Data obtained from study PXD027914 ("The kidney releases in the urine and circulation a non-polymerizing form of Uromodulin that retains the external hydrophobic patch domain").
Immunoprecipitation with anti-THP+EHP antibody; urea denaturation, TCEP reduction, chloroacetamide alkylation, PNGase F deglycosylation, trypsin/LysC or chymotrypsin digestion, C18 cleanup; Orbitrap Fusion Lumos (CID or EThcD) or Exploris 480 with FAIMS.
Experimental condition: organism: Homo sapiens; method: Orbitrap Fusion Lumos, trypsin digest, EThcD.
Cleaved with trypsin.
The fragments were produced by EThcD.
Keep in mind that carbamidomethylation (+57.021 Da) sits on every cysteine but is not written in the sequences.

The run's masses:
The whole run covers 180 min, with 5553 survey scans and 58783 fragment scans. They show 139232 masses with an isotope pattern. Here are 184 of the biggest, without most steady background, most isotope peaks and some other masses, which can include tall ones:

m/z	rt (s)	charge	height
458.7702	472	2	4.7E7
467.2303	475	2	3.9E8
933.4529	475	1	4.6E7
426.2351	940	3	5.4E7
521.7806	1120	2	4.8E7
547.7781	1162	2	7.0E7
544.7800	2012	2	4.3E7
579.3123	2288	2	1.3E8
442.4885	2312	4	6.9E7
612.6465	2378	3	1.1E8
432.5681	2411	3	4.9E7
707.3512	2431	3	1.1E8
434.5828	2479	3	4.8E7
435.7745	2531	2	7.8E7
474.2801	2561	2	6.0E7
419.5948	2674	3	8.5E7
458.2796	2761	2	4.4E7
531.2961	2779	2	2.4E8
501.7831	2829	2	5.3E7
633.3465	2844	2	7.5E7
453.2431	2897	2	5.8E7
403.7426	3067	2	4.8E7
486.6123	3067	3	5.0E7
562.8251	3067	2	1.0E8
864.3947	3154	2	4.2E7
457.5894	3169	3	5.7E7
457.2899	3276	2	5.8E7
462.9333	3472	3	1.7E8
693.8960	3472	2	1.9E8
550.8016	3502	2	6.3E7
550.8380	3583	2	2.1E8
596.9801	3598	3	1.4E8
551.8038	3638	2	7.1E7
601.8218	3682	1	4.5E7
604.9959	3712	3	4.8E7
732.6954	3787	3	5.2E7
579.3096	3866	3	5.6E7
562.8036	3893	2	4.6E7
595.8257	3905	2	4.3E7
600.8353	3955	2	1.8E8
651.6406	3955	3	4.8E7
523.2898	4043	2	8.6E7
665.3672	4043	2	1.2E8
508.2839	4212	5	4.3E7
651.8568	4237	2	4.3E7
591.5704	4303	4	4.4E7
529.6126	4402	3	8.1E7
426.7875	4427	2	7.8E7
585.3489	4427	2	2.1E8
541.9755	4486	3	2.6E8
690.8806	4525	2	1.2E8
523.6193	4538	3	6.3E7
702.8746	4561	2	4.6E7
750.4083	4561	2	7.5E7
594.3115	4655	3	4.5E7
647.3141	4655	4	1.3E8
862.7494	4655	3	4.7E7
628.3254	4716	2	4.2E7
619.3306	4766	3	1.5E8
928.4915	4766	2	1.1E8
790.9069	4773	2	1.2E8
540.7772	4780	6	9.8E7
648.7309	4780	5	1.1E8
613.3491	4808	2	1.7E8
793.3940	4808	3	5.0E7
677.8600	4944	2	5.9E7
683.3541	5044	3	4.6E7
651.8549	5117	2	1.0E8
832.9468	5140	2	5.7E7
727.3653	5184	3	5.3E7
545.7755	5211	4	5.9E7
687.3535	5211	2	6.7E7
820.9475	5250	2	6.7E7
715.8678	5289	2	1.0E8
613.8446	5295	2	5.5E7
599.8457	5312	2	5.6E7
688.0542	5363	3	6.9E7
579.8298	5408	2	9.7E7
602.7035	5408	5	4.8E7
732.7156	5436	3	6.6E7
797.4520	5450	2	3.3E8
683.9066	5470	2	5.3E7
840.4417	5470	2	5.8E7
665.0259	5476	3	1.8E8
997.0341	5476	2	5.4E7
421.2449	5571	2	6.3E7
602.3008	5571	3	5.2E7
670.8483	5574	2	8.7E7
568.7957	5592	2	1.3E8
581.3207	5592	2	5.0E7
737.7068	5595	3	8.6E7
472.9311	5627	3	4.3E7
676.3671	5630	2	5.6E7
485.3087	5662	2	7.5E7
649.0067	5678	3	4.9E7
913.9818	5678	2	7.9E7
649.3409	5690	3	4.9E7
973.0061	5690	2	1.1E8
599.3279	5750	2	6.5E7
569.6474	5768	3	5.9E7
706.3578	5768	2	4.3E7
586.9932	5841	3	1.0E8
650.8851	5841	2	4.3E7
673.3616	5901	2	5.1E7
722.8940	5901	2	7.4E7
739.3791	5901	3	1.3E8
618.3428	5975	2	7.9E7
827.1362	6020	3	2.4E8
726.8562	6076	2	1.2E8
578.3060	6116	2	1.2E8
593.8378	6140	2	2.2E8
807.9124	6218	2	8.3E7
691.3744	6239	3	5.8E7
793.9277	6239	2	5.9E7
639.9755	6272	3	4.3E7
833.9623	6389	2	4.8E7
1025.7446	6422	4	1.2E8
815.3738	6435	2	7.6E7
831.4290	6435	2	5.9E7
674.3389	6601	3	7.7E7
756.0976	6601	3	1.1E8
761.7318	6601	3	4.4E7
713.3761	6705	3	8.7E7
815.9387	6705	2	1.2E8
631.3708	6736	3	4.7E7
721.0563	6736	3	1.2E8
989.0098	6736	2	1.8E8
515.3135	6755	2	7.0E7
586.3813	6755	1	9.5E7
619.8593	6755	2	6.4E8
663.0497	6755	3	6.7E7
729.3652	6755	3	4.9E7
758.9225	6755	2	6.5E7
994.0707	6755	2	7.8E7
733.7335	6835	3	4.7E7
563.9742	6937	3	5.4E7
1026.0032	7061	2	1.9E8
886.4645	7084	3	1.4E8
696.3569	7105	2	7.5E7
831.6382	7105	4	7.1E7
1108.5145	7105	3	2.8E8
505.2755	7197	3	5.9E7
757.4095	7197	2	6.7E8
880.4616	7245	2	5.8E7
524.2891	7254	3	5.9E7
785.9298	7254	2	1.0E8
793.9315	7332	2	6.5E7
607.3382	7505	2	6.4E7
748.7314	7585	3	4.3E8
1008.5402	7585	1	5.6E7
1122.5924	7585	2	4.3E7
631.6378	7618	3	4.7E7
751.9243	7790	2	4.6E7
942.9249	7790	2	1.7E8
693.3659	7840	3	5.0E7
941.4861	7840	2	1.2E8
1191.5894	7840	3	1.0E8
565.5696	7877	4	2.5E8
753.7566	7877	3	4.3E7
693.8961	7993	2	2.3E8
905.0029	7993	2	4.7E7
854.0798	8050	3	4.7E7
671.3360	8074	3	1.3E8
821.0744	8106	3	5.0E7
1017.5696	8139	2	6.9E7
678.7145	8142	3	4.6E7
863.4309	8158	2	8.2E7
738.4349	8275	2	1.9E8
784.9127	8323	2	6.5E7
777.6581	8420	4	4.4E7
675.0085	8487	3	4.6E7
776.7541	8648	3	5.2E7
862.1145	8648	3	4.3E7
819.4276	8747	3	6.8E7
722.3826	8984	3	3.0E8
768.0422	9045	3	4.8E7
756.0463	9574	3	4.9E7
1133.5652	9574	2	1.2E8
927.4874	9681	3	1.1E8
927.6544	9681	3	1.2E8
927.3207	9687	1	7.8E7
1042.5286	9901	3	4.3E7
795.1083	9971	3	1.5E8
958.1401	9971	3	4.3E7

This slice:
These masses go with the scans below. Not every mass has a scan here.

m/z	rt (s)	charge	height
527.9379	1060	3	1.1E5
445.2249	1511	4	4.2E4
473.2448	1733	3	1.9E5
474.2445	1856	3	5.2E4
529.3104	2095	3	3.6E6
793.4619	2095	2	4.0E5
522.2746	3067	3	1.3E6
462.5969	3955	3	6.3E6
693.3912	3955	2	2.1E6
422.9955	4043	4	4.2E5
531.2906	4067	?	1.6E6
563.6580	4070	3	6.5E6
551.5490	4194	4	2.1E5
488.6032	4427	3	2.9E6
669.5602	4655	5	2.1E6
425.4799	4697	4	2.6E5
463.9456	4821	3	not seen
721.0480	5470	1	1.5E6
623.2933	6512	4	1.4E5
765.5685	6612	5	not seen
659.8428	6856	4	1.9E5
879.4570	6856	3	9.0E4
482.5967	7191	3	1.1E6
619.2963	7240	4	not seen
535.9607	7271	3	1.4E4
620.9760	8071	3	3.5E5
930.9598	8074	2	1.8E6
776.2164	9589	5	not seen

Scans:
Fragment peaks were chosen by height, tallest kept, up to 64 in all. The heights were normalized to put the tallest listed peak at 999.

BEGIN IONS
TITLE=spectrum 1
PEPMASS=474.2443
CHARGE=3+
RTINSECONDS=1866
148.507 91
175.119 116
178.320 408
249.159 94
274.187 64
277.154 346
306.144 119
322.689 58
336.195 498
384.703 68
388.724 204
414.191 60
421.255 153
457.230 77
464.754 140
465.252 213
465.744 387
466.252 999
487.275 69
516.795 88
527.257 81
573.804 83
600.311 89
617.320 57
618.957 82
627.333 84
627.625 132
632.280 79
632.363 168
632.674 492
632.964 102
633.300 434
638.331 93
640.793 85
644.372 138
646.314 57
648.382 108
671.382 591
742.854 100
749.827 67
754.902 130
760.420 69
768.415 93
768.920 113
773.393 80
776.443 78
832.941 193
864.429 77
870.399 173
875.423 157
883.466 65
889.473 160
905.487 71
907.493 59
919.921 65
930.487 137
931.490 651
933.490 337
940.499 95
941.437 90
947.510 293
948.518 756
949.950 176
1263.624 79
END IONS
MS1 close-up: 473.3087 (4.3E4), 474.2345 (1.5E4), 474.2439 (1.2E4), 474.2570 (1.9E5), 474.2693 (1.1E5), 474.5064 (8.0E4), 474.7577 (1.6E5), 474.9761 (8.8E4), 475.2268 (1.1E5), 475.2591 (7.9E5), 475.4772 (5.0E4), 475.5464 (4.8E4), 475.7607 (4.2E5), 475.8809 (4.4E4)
Best match: EAAPAAAAPAPAADAR - 0.40 / none of these - 0.60
Assigned peaks:
  175.119 y1
  638.331 z15(2+)
  600.311 y6
  1263.624 c15
  384.703 y8(2+)

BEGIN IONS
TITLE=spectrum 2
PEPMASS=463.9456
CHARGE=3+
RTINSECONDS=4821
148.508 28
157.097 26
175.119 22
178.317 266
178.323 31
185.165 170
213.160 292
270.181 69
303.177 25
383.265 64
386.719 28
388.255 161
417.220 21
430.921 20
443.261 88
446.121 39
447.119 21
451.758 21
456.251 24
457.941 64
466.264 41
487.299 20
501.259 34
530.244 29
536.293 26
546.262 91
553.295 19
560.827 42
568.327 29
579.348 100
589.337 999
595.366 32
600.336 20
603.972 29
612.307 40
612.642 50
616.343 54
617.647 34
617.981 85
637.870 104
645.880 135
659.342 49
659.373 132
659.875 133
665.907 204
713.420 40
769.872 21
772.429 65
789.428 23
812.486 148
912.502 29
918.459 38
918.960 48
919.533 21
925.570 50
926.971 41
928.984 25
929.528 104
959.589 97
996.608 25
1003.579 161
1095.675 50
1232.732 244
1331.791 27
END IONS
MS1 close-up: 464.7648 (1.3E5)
Best match: VLGTDPLVLAVHR - 0.99
Assigned peaks:
  589.337 y11(2+)
  213.160 b2
  1232.732 c12
  185.165 a2
  388.255 c4
  1003.579 z9
  812.486 c8
  645.880 y12(2+)
  637.870 z12(2+)
  579.348 z5
  270.181 b3
  383.265 VLAV internal
  457.941 precursor-18(3+)
  925.570 c9
  1095.675 c11
  560.827 y10(2+)
  466.264 z4
  713.420 c7
  595.366 y5
  996.608 c10
  175.119 y1
  600.336 c6
  430.921 y12(3+)

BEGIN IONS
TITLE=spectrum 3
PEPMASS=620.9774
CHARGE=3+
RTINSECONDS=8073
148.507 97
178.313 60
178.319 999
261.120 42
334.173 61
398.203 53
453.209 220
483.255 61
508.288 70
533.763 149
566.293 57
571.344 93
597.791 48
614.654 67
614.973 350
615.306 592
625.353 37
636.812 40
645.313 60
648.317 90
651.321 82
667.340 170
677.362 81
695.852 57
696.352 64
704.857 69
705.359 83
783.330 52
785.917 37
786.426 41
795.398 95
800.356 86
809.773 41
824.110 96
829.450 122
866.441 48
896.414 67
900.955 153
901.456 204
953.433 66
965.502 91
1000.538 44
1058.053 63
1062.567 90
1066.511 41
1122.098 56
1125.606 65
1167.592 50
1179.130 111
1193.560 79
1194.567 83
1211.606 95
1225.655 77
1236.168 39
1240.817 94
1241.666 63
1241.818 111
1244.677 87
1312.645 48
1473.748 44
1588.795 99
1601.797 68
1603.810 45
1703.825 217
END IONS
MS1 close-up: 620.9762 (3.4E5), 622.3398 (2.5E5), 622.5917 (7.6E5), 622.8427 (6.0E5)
Best match: DQQFTYLGLQTLYDR - 0.99
Assigned peaks:
  615.306 precursor-18(3+) 13C
  614.973 precursor-18(3+)
  453.209 y3
  1703.825 c14
  667.340 y5
  1588.795 c13
  795.398 y6
  1211.606 c10
  965.502 y8
  1062.567 z9
  800.356 c6
  1194.567 b10
  651.321 z5
  1601.797 z13
  896.414 b7
  953.433 b8
  483.255 y8(2+)
  334.173 y5(2+)
  566.293 y4
  398.203 y6(2+)
  783.330 b6
  1312.645 c11
  1473.748 z12
  261.120 c2
  1066.511 b9

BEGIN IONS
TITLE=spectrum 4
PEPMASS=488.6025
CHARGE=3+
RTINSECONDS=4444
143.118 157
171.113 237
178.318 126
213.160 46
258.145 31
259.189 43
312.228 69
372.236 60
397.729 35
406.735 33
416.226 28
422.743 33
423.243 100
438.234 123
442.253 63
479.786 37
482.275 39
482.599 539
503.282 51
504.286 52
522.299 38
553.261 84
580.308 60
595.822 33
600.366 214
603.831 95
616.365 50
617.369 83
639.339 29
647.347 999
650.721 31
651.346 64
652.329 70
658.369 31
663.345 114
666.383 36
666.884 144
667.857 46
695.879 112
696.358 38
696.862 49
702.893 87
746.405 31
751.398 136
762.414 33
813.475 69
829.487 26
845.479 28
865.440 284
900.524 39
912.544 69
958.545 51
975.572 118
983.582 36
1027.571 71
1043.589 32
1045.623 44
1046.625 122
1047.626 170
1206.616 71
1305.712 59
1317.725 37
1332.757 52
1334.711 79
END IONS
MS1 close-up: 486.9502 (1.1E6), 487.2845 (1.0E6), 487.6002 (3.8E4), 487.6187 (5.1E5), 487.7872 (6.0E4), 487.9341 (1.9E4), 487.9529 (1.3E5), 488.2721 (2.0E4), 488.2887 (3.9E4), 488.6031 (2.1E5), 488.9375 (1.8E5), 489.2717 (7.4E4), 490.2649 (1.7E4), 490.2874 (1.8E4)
Best match: GLSYDVVNLPMKK - 0.98
Assigned peaks:
  647.347 y11(2+)
  482.599 precursor-18(3+)
  865.440 c8
  171.113 b2
  600.366 z5
  143.118 a2
  751.398 c7
  438.234 c4
  695.879 z12(2+)
  603.831 y10(2+)
  553.261 c5
  1334.711 c12
  1027.571 z9
  1206.616 c11
  652.329 c6
  813.475 z7
  912.544 z8
  667.857 c12(2+)
  259.189 z2
  522.299 y9(2+)
  406.735 y7-17(2+)
  595.822 z10(2+)
  1043.589 y9
  258.145 b3
  639.339 z11(2+)

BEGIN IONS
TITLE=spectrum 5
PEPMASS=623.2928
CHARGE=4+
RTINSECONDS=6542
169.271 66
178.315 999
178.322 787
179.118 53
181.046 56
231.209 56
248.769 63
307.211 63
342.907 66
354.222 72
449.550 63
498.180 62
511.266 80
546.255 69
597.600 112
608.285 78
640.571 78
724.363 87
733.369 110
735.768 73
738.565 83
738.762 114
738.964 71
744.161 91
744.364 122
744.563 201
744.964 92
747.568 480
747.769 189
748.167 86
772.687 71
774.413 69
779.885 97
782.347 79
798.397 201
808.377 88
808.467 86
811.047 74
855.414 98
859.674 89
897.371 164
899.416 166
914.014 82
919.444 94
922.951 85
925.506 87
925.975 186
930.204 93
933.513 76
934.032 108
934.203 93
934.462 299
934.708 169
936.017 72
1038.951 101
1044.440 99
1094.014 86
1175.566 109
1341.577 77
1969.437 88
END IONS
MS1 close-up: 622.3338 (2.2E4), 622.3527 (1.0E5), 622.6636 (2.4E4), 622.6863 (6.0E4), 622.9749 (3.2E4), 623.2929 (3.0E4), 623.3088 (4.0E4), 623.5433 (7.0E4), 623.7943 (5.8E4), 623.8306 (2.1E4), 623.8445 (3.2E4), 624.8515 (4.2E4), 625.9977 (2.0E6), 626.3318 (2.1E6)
Best match: TGEWFGSDFYDLKPHM(+15.99)MTIAK - 0.50 / TGEWFGSDFYDLKPHMM(+15.99)TIAK - 0.40
The peaks do not settle the modification site.
Assigned peaks, assuming the first:
  899.416 c15(2+)
  897.371 c8
  1044.440 c9
  855.414 z14(2+)
  724.363 z12(2+)
  1094.014 z18(2+)
  782.347 c7
  772.687 z19(3+)

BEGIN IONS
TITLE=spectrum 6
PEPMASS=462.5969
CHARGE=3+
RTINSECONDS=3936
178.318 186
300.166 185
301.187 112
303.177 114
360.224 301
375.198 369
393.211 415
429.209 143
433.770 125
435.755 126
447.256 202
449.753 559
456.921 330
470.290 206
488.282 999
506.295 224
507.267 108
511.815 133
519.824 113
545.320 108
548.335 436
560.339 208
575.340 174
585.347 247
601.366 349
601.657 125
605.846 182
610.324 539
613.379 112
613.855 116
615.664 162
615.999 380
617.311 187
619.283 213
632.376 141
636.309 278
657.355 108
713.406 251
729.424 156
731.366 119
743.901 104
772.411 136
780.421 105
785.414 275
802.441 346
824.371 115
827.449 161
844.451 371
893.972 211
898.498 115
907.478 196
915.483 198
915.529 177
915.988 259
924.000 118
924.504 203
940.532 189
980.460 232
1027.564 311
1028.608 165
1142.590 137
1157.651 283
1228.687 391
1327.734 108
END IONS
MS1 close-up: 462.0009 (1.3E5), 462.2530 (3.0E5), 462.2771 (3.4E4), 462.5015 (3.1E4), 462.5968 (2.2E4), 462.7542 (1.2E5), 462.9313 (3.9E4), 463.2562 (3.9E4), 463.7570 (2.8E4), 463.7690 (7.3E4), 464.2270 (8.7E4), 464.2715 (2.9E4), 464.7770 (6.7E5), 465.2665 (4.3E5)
Best match: KVDSLNQLLEAR - 0.99
Assigned peaks:
  488.282 y4
  449.753 b8(2+)
  393.211 b7(2+)
  1228.687 c11
  375.198 y3
  601.366 y5
  802.441 c7
  456.921 precursor-17(3+)
  1027.564 z9
  360.224 c3
  1157.651 c10
  785.414 b7
  713.406 z6
  585.347 z5
  506.295 b9(2+)
  560.339 c5
  447.256 c4
  940.532 z8
  915.529 c8
  1028.608 c9
  827.449 z7
  729.424 y6
  1142.590 z10
  898.498 b8
  301.187 y5(2+)
  657.355 b6

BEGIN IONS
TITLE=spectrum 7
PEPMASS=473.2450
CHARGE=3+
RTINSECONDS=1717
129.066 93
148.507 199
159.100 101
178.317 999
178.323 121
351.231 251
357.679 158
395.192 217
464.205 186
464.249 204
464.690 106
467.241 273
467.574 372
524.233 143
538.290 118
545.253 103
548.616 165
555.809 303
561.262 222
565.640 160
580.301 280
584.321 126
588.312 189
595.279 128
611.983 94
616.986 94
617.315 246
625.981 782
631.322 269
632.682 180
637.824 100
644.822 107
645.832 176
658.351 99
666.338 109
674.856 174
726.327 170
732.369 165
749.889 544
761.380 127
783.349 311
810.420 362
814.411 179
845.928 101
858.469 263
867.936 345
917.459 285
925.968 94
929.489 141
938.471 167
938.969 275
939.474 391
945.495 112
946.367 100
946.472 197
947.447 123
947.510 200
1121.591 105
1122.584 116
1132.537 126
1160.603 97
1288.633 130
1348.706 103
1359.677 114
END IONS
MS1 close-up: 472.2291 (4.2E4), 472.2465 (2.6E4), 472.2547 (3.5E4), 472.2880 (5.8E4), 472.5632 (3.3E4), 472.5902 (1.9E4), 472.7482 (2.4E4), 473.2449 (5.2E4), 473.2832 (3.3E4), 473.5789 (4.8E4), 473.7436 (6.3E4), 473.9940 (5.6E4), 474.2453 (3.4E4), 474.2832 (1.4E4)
Best match: AGNTAESIWANRK - 0.99
Assigned peaks:
  467.574 precursor-18(3+) 13C
  580.301 z10(2+)
  467.241 precursor-18(3+)
  858.469 z7
  561.262 c6
  588.312 y10(2+)
  1288.633 c12
  761.380 c8
  1132.537 c11
  644.822 c12(2+)
  658.351 z5
  1160.603 z10+1
  129.066 b2

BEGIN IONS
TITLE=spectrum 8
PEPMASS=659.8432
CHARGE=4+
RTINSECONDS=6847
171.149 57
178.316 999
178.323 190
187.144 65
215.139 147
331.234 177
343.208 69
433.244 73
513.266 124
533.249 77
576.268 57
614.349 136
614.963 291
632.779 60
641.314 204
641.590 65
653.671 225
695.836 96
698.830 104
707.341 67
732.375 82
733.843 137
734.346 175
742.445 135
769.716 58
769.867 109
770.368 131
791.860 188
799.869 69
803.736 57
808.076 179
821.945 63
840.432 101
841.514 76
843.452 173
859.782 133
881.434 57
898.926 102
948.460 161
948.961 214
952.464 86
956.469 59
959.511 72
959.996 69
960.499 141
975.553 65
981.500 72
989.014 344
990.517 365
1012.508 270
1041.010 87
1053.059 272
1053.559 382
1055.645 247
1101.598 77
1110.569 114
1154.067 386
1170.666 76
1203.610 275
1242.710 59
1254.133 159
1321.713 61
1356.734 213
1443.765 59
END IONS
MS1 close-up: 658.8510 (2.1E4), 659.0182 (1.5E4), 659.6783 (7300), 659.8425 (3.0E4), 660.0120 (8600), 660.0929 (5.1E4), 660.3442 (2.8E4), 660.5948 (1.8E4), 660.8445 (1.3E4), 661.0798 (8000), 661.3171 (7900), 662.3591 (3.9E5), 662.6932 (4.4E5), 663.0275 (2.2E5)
Best match: TLVEPGKVLTDADSLEAYGKDWTK - 0.99
Assigned peaks:
  1154.067 z21(2+)
  1053.559 c20(2+) 13C
  989.014 c19(2+)
  1203.610 c22(2+)
  1053.059 c20(2+)
  1012.508 z18(2+)
  1055.645 c10
  948.961 z17(2+) 13C
  1356.734 c13
  641.314 z11(2+)
  791.860 z14(2+)
  808.076 y22(3+)
  331.234 c3
  734.346 z13(2+)
  843.452 c16(2+)
  948.460 z17(2+)
  1254.133 c23(2+)
  215.139 b2
  960.499 c18(2+)
  733.843 y13-17(2+)
  614.349 c6
  742.445 c7
  1110.569 c21(2+)
  698.830 z12(2+)
  898.926 z16(2+)
  840.432 z23(3+)
  1041.010 z19(2+)
  952.464 z8
  533.249 z4
  841.514 c8
  1170.666 c11
  799.869 y14(2+)
  187.144 a2
  956.469 y17(2+)
  1443.765 c14
  769.716 z21(3+)
  881.434 z7

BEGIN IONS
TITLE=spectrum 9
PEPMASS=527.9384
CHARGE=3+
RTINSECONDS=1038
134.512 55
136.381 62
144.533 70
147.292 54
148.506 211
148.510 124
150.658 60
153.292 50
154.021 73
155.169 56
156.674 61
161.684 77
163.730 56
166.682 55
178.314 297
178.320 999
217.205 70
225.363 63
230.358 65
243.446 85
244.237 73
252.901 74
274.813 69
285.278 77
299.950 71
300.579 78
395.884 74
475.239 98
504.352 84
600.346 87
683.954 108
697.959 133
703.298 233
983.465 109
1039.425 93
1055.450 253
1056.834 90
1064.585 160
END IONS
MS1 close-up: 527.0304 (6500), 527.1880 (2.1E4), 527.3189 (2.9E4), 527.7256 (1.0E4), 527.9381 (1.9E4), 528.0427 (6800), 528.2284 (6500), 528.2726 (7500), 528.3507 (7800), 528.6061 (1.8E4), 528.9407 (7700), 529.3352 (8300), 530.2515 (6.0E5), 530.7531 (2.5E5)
Best match: no peptide assigned

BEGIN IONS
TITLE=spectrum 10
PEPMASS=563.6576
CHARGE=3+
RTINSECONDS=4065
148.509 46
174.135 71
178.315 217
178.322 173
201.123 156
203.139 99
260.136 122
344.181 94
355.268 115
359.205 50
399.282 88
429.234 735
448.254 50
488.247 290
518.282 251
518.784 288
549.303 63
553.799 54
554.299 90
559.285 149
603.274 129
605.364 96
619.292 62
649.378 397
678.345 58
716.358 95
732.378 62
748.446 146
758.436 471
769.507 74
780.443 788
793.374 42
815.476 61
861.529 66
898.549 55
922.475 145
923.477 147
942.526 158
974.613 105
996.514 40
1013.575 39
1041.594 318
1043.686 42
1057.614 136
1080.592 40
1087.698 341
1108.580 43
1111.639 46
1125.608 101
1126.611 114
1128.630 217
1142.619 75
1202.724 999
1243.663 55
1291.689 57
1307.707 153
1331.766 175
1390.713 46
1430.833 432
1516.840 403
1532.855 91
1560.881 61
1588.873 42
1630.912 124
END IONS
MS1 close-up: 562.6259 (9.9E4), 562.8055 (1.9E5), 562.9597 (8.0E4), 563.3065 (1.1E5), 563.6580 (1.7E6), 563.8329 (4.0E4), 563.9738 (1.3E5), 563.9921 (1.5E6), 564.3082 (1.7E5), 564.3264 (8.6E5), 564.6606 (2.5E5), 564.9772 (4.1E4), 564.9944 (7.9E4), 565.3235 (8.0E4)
Best match: RKPYSVILLDEVEK - 0.99
Assigned peaks:
  1202.724 c10
  780.443 c13(2+)
  1430.833 c12
  1516.840 z13
  649.378 c5
  1087.698 c9
  1041.594 z9
  488.247 z4
  1128.630 z10
  1331.766 c11
  942.526 z8
  1307.707 y11
  748.446 c6
  1057.614 y9
  603.274 z5
  260.136 z2
  974.613 c8
  716.358 z6
  1532.855 y13
  399.282 c3
  174.135 c1
  861.529 c7
  732.378 y6
  619.292 y5
  1291.689 z11
  359.205 z3

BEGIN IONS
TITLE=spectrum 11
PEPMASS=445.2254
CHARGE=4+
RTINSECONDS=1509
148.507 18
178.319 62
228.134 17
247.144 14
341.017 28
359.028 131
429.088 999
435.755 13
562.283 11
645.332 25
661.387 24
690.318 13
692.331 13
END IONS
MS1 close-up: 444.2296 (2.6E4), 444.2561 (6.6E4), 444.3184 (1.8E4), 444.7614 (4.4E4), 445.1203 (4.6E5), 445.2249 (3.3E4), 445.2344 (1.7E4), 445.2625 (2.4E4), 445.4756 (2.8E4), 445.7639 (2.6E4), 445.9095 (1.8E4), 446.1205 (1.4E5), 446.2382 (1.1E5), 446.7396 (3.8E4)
Best match: LQHTAAAAVQTMDAGHR - 0.60 / none of these - 0.40
Assigned peaks:
  692.331 z14(2+)

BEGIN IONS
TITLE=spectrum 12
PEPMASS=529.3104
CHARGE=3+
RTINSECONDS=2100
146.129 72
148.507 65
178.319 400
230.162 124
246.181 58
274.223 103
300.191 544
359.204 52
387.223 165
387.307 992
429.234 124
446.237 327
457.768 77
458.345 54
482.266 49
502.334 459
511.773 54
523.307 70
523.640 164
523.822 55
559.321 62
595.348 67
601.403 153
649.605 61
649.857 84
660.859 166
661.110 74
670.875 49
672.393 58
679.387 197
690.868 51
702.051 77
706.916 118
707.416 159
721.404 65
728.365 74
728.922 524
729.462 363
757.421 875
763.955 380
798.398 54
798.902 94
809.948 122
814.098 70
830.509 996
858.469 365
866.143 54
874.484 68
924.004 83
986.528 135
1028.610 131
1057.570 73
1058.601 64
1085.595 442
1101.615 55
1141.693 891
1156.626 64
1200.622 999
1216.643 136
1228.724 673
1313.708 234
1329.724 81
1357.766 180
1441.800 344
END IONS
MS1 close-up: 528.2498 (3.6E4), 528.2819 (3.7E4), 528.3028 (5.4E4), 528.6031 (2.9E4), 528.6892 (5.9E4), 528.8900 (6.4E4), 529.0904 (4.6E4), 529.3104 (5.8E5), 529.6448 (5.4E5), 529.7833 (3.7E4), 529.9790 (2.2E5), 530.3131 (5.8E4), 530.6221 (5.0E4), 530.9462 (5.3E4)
Best match: KKIDVQTTPLSEVK - 0.99
Assigned peaks:
  1200.622 z11
  830.509 c7
  387.307 c3
  1141.693 c10
  757.421 z7
  1228.724 c11
  728.922 c13(2+)
  502.334 c4
  1085.595 z10
  858.469 z8
  729.462 c6
  1441.800 z13
  446.237 z4
  1313.708 z12
  679.387 c12(2+)
  1357.766 c12
  387.223 y7(2+)
  523.640 precursor-17(3+)
  601.403 c5
  1216.643 y11
  986.528 z9
  1028.610 c9
  429.234 y8-17(2+)
  230.162 z2
  274.223 c2
  1329.724 y12
  457.768 b8(2+)
  146.129 c1
  523.307 precursor-18(3+)
  874.484 y8
  721.404 z13(2+)
  559.321 z5
  672.393 y6
  246.181 y2
  1101.615 y10
  359.204 z3
  670.875 b12(2+)

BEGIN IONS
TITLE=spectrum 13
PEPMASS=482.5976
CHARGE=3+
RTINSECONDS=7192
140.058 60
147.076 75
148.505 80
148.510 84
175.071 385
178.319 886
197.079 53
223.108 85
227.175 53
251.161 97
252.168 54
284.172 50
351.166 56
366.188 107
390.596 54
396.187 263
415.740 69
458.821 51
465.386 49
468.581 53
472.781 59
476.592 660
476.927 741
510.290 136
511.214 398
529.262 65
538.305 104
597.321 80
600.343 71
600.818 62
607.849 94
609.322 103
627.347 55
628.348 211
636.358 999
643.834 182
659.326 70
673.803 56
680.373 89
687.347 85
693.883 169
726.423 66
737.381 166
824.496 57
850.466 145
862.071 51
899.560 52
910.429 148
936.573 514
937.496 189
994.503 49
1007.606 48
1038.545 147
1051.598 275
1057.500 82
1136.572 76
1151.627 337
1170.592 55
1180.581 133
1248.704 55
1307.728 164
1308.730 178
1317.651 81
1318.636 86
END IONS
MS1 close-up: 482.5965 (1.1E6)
Best match: SSGFDLILSTLRH - 0.99
Assigned peaks:
  636.358 y11(2+)
  476.927 precursor-18(3+) 13C
  476.592 precursor-18(3+)
  936.573 z8
  511.214 c5
  175.071 b2
  1151.627 c11
  1051.598 z9
  396.187 c4
  628.348 z11(2+)
  937.496 c9
  1308.730 c12 13C
  737.381 c7
  1307.728 c12
  1038.545 c10
  850.466 c8
  510.290 z4
  607.849 y10(2+)
  597.321 z5
  147.076 a2
  726.423 y6
  140.058 z1
  824.496 z7+1
  627.347 y11-18(2+)
  227.175 LI internal

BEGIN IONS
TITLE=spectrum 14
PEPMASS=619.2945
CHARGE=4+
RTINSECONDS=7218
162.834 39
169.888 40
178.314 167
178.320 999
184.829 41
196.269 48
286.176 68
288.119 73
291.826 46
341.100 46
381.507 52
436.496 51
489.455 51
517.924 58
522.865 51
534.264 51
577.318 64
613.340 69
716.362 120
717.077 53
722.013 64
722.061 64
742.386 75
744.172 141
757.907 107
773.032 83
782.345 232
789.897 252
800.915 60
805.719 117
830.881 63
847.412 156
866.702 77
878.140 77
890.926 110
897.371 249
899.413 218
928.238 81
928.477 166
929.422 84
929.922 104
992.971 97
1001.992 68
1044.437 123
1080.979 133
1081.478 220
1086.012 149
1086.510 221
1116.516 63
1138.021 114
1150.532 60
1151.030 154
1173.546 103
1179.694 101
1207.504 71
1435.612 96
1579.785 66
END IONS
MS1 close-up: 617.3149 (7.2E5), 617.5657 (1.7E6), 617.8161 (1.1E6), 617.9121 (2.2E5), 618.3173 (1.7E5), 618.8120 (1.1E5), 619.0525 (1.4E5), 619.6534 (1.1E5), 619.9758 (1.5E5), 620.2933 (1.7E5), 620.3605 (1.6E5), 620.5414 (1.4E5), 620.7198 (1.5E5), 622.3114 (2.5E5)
Best match: TGEWFGSDFYDLKPHMMTIAK - 0.99
Assigned peaks:
  789.897 z13(2+)
  897.371 c8
  782.345 c7
  1086.510 z18(2+) 13C
  1081.478 c18(2+) 13C
  899.413 c15(2+)
  928.477 y8
  847.412 z14(2+)
  1151.030 z19(2+) 13C
  1086.012 z18(2+)
  1080.979 c18(2+)
  1044.437 c9
  716.362 z12(2+)
  890.926 z15(2+)
  992.971 z17(2+)
  1435.612 c12
  288.119 b3
  1207.504 c10
  286.176 TIA internal
  577.318 z10(2+)
  830.881 c14(2+)
  1150.532 z19(2+)

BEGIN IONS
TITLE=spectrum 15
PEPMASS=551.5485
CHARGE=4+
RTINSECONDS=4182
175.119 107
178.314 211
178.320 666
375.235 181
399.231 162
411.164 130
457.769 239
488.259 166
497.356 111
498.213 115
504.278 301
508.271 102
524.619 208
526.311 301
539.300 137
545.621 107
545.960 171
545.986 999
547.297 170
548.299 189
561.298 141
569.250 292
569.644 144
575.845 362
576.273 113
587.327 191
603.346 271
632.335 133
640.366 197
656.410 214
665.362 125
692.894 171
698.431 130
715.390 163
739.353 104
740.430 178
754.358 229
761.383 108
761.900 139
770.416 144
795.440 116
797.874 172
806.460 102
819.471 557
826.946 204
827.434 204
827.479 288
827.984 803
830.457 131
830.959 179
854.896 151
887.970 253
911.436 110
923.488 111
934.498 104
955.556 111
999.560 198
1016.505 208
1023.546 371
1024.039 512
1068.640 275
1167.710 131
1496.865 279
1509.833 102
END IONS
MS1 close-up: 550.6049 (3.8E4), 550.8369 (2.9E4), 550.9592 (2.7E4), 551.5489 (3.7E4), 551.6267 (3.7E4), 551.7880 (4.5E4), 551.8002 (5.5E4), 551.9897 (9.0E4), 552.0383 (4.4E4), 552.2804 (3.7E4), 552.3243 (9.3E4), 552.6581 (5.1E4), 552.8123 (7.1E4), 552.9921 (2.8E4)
Best match: RYEAGVVKDPITIEADATVR - 0.99
Assigned peaks:
  1024.039 y19(2+)
  1023.546 c19(2+)
  887.970 c16(2+)
  524.619 b14(3+)
  548.299 b15(3+)
  375.235 y3
  830.959 c15(2+) 13C
  547.297 precursor-17(4+)
  488.259 y9(2+)
  561.298 y5
  632.335 y6
  830.457 c15(2+)
  665.362 b12(2+)
  923.488 c17(2+)
  761.383 y7
  175.119 y1
  934.498 z18(2+)
  1509.833 y14-18

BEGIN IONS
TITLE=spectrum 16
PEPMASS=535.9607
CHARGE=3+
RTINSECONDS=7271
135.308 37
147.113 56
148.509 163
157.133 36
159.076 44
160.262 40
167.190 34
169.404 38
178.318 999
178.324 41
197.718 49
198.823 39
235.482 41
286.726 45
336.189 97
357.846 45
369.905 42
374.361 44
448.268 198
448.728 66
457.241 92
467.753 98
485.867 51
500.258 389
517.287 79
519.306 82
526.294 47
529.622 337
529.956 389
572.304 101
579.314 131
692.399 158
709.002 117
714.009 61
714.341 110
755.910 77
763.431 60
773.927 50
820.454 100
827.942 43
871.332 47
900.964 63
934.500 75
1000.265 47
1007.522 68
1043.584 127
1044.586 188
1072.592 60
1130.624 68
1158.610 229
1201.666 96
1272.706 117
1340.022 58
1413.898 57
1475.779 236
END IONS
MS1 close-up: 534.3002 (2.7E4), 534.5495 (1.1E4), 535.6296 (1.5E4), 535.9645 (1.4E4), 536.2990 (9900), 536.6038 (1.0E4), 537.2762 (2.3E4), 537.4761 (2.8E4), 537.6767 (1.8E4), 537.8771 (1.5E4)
Best match: no peptide assigned
Part of the spectrum fits: TGASAALVNGAIDAFVK (3+), giving y1 147.113, b2 159.076, b7 572.304, y5 579.314, y6 692.399, y7 763.431, y8 820.454, y9 934.500

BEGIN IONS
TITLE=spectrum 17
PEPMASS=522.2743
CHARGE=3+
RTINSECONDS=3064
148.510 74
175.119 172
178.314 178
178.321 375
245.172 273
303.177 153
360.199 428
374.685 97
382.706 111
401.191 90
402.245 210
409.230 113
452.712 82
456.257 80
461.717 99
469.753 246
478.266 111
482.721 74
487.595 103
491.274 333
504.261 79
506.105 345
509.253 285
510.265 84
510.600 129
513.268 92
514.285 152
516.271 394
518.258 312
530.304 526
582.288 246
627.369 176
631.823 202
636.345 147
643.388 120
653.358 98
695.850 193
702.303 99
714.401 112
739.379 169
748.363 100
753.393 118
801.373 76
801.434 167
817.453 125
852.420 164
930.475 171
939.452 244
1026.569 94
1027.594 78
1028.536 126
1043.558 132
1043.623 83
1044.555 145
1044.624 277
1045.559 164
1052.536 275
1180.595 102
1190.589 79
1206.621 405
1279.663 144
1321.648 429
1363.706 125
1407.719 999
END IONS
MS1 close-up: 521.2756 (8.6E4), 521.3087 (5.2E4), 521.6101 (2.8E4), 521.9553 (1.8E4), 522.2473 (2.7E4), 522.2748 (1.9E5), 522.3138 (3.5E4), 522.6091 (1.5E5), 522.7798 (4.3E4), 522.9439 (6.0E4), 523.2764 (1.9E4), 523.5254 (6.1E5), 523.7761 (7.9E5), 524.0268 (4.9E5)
Best match: ARDYLESSLQVQR - 0.99
Assigned peaks:
  1407.719 c12
  530.304 y4
  1321.648 z11
  360.199 c3
  1206.621 z10
  516.271 precursor-18(3+)
  518.258 b9(2+)
  509.253 b9-18(2+)
  1052.536 c9
  245.172 c2
  582.288 b10(2+)
  939.452 c8
  402.245 y3
  631.823 b11(2+)
  695.850 b12(2+)
  627.369 z5
  175.119 y1
  930.475 z8
  739.379 z12(2+)
  801.434 z7
  1045.559 z9 13C2
  852.420 c7
  303.177 y2
  514.285 z4
  636.345 c5
  1044.555 z9 13C
  1279.663 c11
  1043.558 z9
  817.453 y7
  643.388 y5
  409.230 y7(2+)
  714.401 z6
  1180.595 c10
  748.363 b6
  461.717 b8(2+)
  374.685 b6(2+)
  452.712 b8-18(2+)

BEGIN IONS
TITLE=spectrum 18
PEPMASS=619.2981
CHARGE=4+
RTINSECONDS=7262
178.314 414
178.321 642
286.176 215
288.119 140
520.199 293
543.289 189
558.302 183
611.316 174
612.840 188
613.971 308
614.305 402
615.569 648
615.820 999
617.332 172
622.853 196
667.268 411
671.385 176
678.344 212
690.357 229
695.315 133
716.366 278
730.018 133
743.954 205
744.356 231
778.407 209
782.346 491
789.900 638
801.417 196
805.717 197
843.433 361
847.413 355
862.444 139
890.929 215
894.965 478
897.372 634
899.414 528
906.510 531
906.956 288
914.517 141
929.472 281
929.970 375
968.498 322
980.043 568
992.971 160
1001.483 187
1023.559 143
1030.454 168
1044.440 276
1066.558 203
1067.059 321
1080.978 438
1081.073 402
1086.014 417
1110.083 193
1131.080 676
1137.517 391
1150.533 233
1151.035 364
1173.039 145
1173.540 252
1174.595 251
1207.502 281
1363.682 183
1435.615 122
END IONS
Same precursor as scan 14. Shared peaks include scan 14's c18(2+), z12(2+), z13(2+), z14(2+), z15(2+), z17(2+), z18(2+) and z19(2+).
Best match: TGEWFGSDFYDLKPHMMTIAK - 0.90
Assigned peaks:
  789.900 z13(2+)
  897.372 c8
  899.414 c15(2+)
  782.346 c7
  1080.978 c18(2+)
  1086.014 z18(2+)
  1137.517 c19(2+)
  1151.035 z19(2+) 13C
  847.413 z14(2+)
  1207.502 c10
  716.366 z12(2+)
  1044.440 c9
  1173.540 c20(2+) 13C
  1150.533 z19(2+)
  890.929 z15(2+)
  286.176 TIA internal
  678.344 z6
  1030.454 c17(2+)
  992.971 z17(2+)
  1173.039 c20(2+)
  288.119 b3
  695.315 c6
  1435.615 c12

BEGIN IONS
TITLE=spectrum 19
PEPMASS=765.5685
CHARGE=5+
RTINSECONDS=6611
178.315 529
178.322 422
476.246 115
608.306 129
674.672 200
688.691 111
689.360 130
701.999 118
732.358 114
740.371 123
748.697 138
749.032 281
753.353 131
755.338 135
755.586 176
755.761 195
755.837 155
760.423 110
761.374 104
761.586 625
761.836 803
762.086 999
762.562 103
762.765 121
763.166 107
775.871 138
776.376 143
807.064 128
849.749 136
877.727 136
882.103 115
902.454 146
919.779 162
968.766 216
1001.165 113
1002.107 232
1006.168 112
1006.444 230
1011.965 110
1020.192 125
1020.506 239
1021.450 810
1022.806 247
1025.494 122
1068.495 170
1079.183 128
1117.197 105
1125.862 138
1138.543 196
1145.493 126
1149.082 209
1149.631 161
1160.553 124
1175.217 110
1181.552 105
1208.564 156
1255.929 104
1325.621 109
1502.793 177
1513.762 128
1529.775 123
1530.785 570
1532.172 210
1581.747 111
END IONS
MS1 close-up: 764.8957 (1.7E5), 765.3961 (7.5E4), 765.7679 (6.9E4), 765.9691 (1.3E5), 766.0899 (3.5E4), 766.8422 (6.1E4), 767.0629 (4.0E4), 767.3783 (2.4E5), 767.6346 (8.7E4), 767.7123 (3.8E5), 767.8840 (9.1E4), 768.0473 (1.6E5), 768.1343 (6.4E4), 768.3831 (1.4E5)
Best match: SDKAGNYDLSNLQSANYYRPSWTETWRPGFTAK - 0.90
Assigned peaks:
  749.032 z18(3+) 13C
  1068.495 c10
  919.779 z23(3+)
  1208.564 c31(3+)
  902.454 z15(2+)
  776.376 z13(2+) 13C
  748.697 z18(3+)
  775.871 z13(2+)
  1125.862 c29(3+)
  753.353 c7
  1079.183 z27(3+)
  740.371 y12(2+)
  476.246 c5
  732.358 z12(2+)
  1581.747 c15
  760.423 z7
  1181.552 c21(2+)
  1117.197 z28(3+)

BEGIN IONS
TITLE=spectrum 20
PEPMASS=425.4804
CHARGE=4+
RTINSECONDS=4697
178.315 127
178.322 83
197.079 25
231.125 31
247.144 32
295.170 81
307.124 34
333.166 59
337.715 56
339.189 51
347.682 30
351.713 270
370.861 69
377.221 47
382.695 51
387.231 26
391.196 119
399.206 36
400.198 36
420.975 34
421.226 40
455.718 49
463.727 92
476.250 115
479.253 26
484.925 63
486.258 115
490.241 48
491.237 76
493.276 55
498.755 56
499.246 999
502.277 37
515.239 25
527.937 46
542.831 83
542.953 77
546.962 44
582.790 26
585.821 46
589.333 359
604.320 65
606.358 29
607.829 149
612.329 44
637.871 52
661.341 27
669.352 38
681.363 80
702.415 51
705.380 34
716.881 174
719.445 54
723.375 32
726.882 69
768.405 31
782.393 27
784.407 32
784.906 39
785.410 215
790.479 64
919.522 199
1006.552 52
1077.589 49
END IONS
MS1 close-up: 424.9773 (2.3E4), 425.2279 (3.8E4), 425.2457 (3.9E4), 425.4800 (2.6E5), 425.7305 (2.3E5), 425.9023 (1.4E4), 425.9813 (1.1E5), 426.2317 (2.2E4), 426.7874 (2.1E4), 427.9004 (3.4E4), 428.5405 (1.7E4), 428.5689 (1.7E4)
Best match: FVTQLIAESAHFAHK - 0.99
Assigned peaks:
  499.246 y9(2+)
  589.333 b5
  785.410 c14(2+)
  919.522 c8
  716.881 c13(2+)
  607.829 c11(2+)
  391.196 z7(2+)
  486.258 z4
  476.250 b4
  463.727 y8(2+)
  681.363 c12(2+)
  491.237 z9(2+)
  726.882 y13(2+)
  370.861 y10(3+)
  604.320 z11(2+)
  790.479 c7
  484.925 y13(3+)
  333.166 y9(3+)
  493.276 c4
  719.445 c6
  1006.552 c9
  702.415 b6
  339.189 z3
  455.718 z8(2+)
  1077.589 c10
  490.241 y9-18(2+)
  612.329 y11(2+)
  421.226 precursor-17(4+)
  502.277 y4
  399.206 y7(2+)
  420.975 precursor-18(4+)
  247.144 b2
  768.405 z14(2+)
  347.682 z6(2+)
  606.358 c5
  782.393 z7+1

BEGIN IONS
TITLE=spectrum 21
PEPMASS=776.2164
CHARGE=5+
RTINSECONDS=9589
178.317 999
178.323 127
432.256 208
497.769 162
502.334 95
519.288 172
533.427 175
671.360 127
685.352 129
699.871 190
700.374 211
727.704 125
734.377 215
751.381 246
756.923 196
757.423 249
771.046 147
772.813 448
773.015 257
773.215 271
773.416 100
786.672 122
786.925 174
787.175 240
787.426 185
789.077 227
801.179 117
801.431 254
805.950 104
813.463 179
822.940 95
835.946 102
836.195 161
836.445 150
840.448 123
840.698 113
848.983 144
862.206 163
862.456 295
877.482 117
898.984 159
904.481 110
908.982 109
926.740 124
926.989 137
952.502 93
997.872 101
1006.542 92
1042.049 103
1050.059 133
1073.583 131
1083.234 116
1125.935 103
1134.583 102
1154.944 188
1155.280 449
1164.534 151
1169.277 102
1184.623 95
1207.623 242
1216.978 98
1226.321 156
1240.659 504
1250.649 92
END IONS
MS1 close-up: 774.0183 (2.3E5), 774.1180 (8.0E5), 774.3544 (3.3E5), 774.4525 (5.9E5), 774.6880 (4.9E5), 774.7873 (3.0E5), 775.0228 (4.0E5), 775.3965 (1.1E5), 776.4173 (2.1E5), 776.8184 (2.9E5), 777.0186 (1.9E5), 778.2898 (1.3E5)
Best match: LKDKEHPELFSGLVWSGEQALPLGLIDGLGSASSVAR - 0.90
Assigned peaks:
  1240.659 z25(2+)
  1155.280 c33(3+) 13C
  772.813 precursor-17(5+)
  773.215 precursor-17(5+) 13C2
  773.015 precursor-17(5+) 13C
  757.423 y16(2+) 13C
  751.381 b20(3+)
  789.077 b21(3+)
  734.377 y8
  700.374 c12(2+) 13C
  432.256 y4
  756.923 y16(2+)
  699.871 c12(2+)
  1154.944 c33(3+)
  813.463 y17(2+)
  519.288 y5
  497.769 c8(2+)
  898.984 c15(2+)
  848.983 y18(2+)
  671.360 c11(2+)
  727.704 b19(3+)
  1083.234 z32(3+)
  904.481 y10
  805.950 c14(2+)
  1125.935 c32(3+)
  1134.583 z23(2+)
  773.416 precursor-17(5+) 13C3
  1216.978 c35(3+)
  502.334 c4

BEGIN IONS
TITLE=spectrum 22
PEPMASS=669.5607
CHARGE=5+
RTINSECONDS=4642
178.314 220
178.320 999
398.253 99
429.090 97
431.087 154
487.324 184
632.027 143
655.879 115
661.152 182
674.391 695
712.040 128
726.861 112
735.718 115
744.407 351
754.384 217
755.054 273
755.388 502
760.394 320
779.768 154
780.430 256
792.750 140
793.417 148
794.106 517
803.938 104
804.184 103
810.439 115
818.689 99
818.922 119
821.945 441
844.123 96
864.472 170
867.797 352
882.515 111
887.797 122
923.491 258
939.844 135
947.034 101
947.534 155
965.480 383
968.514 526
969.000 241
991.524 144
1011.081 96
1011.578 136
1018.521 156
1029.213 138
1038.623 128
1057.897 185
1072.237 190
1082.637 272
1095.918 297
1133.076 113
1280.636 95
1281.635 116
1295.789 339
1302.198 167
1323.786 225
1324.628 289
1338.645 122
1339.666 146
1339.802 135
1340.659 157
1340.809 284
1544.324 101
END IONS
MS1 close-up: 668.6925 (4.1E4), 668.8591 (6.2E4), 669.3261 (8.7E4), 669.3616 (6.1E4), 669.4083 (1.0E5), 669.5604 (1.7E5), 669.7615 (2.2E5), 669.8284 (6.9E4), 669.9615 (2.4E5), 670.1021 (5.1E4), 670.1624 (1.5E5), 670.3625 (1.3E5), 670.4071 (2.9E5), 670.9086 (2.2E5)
Best match: DKLLCPKPIEVRPVTEKDPFNPQPSDPVK - 0.90
Assigned peaks:
  674.391 c17(3+)
  968.514 c25(3+)
  794.106 c20(3+)
  755.388 z7+1
  965.480 z9
  867.797 z23(3+)
  744.407 c6
  760.394 y20(3+)
  1324.628 z12
  755.054 z20(3+)
  1082.637 c9
  754.384 z7
  1072.237 c28(3+)
  487.324 c4
  864.472 c22(3+)
  1340.659 y12
  947.534 c16(2+) 13C
  792.750 z21(3+)
  1011.578 c17(2+) 13C
  712.040 z19(3+)
  655.879 c11(2+)
  726.861 z13(2+)
  882.515 c15(2+)
  947.034 c16(2+)
  1011.081 c17(2+)

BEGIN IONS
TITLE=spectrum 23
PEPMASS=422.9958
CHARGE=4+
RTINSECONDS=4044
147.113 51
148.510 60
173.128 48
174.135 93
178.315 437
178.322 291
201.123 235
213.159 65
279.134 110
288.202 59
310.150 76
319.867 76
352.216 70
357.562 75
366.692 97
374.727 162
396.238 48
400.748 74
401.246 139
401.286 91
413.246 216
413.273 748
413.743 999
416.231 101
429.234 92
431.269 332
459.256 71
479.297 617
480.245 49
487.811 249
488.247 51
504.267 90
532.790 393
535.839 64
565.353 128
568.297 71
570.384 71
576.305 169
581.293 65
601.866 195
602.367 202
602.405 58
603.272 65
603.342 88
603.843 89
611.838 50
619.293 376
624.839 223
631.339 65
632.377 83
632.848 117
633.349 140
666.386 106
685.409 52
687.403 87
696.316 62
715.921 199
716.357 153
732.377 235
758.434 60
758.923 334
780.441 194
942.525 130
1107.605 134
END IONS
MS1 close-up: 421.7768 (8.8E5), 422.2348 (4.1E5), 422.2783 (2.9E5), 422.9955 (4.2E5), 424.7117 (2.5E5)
The same neutral mass as scan 10, in a different charge state and at about the same time. Shared peaks include scan 10's c1, c13(2+), y5, y6, z4, z5, z6 and z8.
Best match: RKPYSVILLDEVEK - 0.99
Assigned peaks:
  413.273 SVIL internal
  479.297 b8(2+)
  619.293 y5
  758.923 z13(2+)
  431.269 c7(2+)
  487.811 c8(2+)
  732.377 y6
  602.367 c10(2+) 13C
  715.921 c12(2+)
  601.866 c10(2+)
  780.441 c13(2+)
  374.727 c6(2+)
  716.357 z6
  942.525 z8
  666.386 c11(2+)
  366.692 y6(2+)
  174.135 c1
  504.267 y4
  310.150 y5(2+)
  319.867 b8(3+)
  357.562 b9(3+)
  213.159 VI internal
  603.272 z5
  535.839 b9(2+)
  147.113 y1
  488.247 z4

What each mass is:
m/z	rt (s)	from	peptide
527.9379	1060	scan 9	unknown
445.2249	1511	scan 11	LQHTAAAAVQTMDAGHR (uncertain)
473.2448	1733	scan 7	AGNTAESIWANRK
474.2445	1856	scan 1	EAAPAAAAPAPAADAR (only a guess)
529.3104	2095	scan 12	KKIDVQTTPLSEVK
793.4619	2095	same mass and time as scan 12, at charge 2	KKIDVQTTPLSEVK
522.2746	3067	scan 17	ARDYLESSLQVQR
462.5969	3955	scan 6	KVDSLNQLLEAR
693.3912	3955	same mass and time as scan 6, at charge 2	KVDSLNQLLEAR
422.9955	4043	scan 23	RKPYSVILLDEVEK
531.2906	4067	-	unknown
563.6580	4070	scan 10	RKPYSVILLDEVEK
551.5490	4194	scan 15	RYEAGVVKDPITIEADATVR
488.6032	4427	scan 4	GLSYDVVNLPMKK
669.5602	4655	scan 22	DKLLCPKPIEVRPVTEKDPFNPQPSDPVK
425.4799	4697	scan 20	FVTQLIAESAHFAHK
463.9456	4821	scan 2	VLGTDPLVLAVHR
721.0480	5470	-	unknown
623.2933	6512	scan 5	TGEWFGSDFYDLKPHM(+15.99)MTIAK (site uncertain)
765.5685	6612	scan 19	SDKAGNYDLSNLQSANYYRPSWTETWRPGFTAK
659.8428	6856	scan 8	TLVEPGKVLTDADSLEAYGKDWTK
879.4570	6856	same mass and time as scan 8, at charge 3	TLVEPGKVLTDADSLEAYGKDWTK
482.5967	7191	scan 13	SSGFDLILSTLRH
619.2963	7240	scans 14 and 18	TGEWFGSDFYDLKPHMMTIAK
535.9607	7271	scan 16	unknown
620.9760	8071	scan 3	DQQFTYLGLQTLYDR
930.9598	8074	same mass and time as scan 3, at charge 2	DQQFTYLGLQTLYDR
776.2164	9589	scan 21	LKDKEHPELFSGLVWSGEQALPLGLIDGLGSASSVAR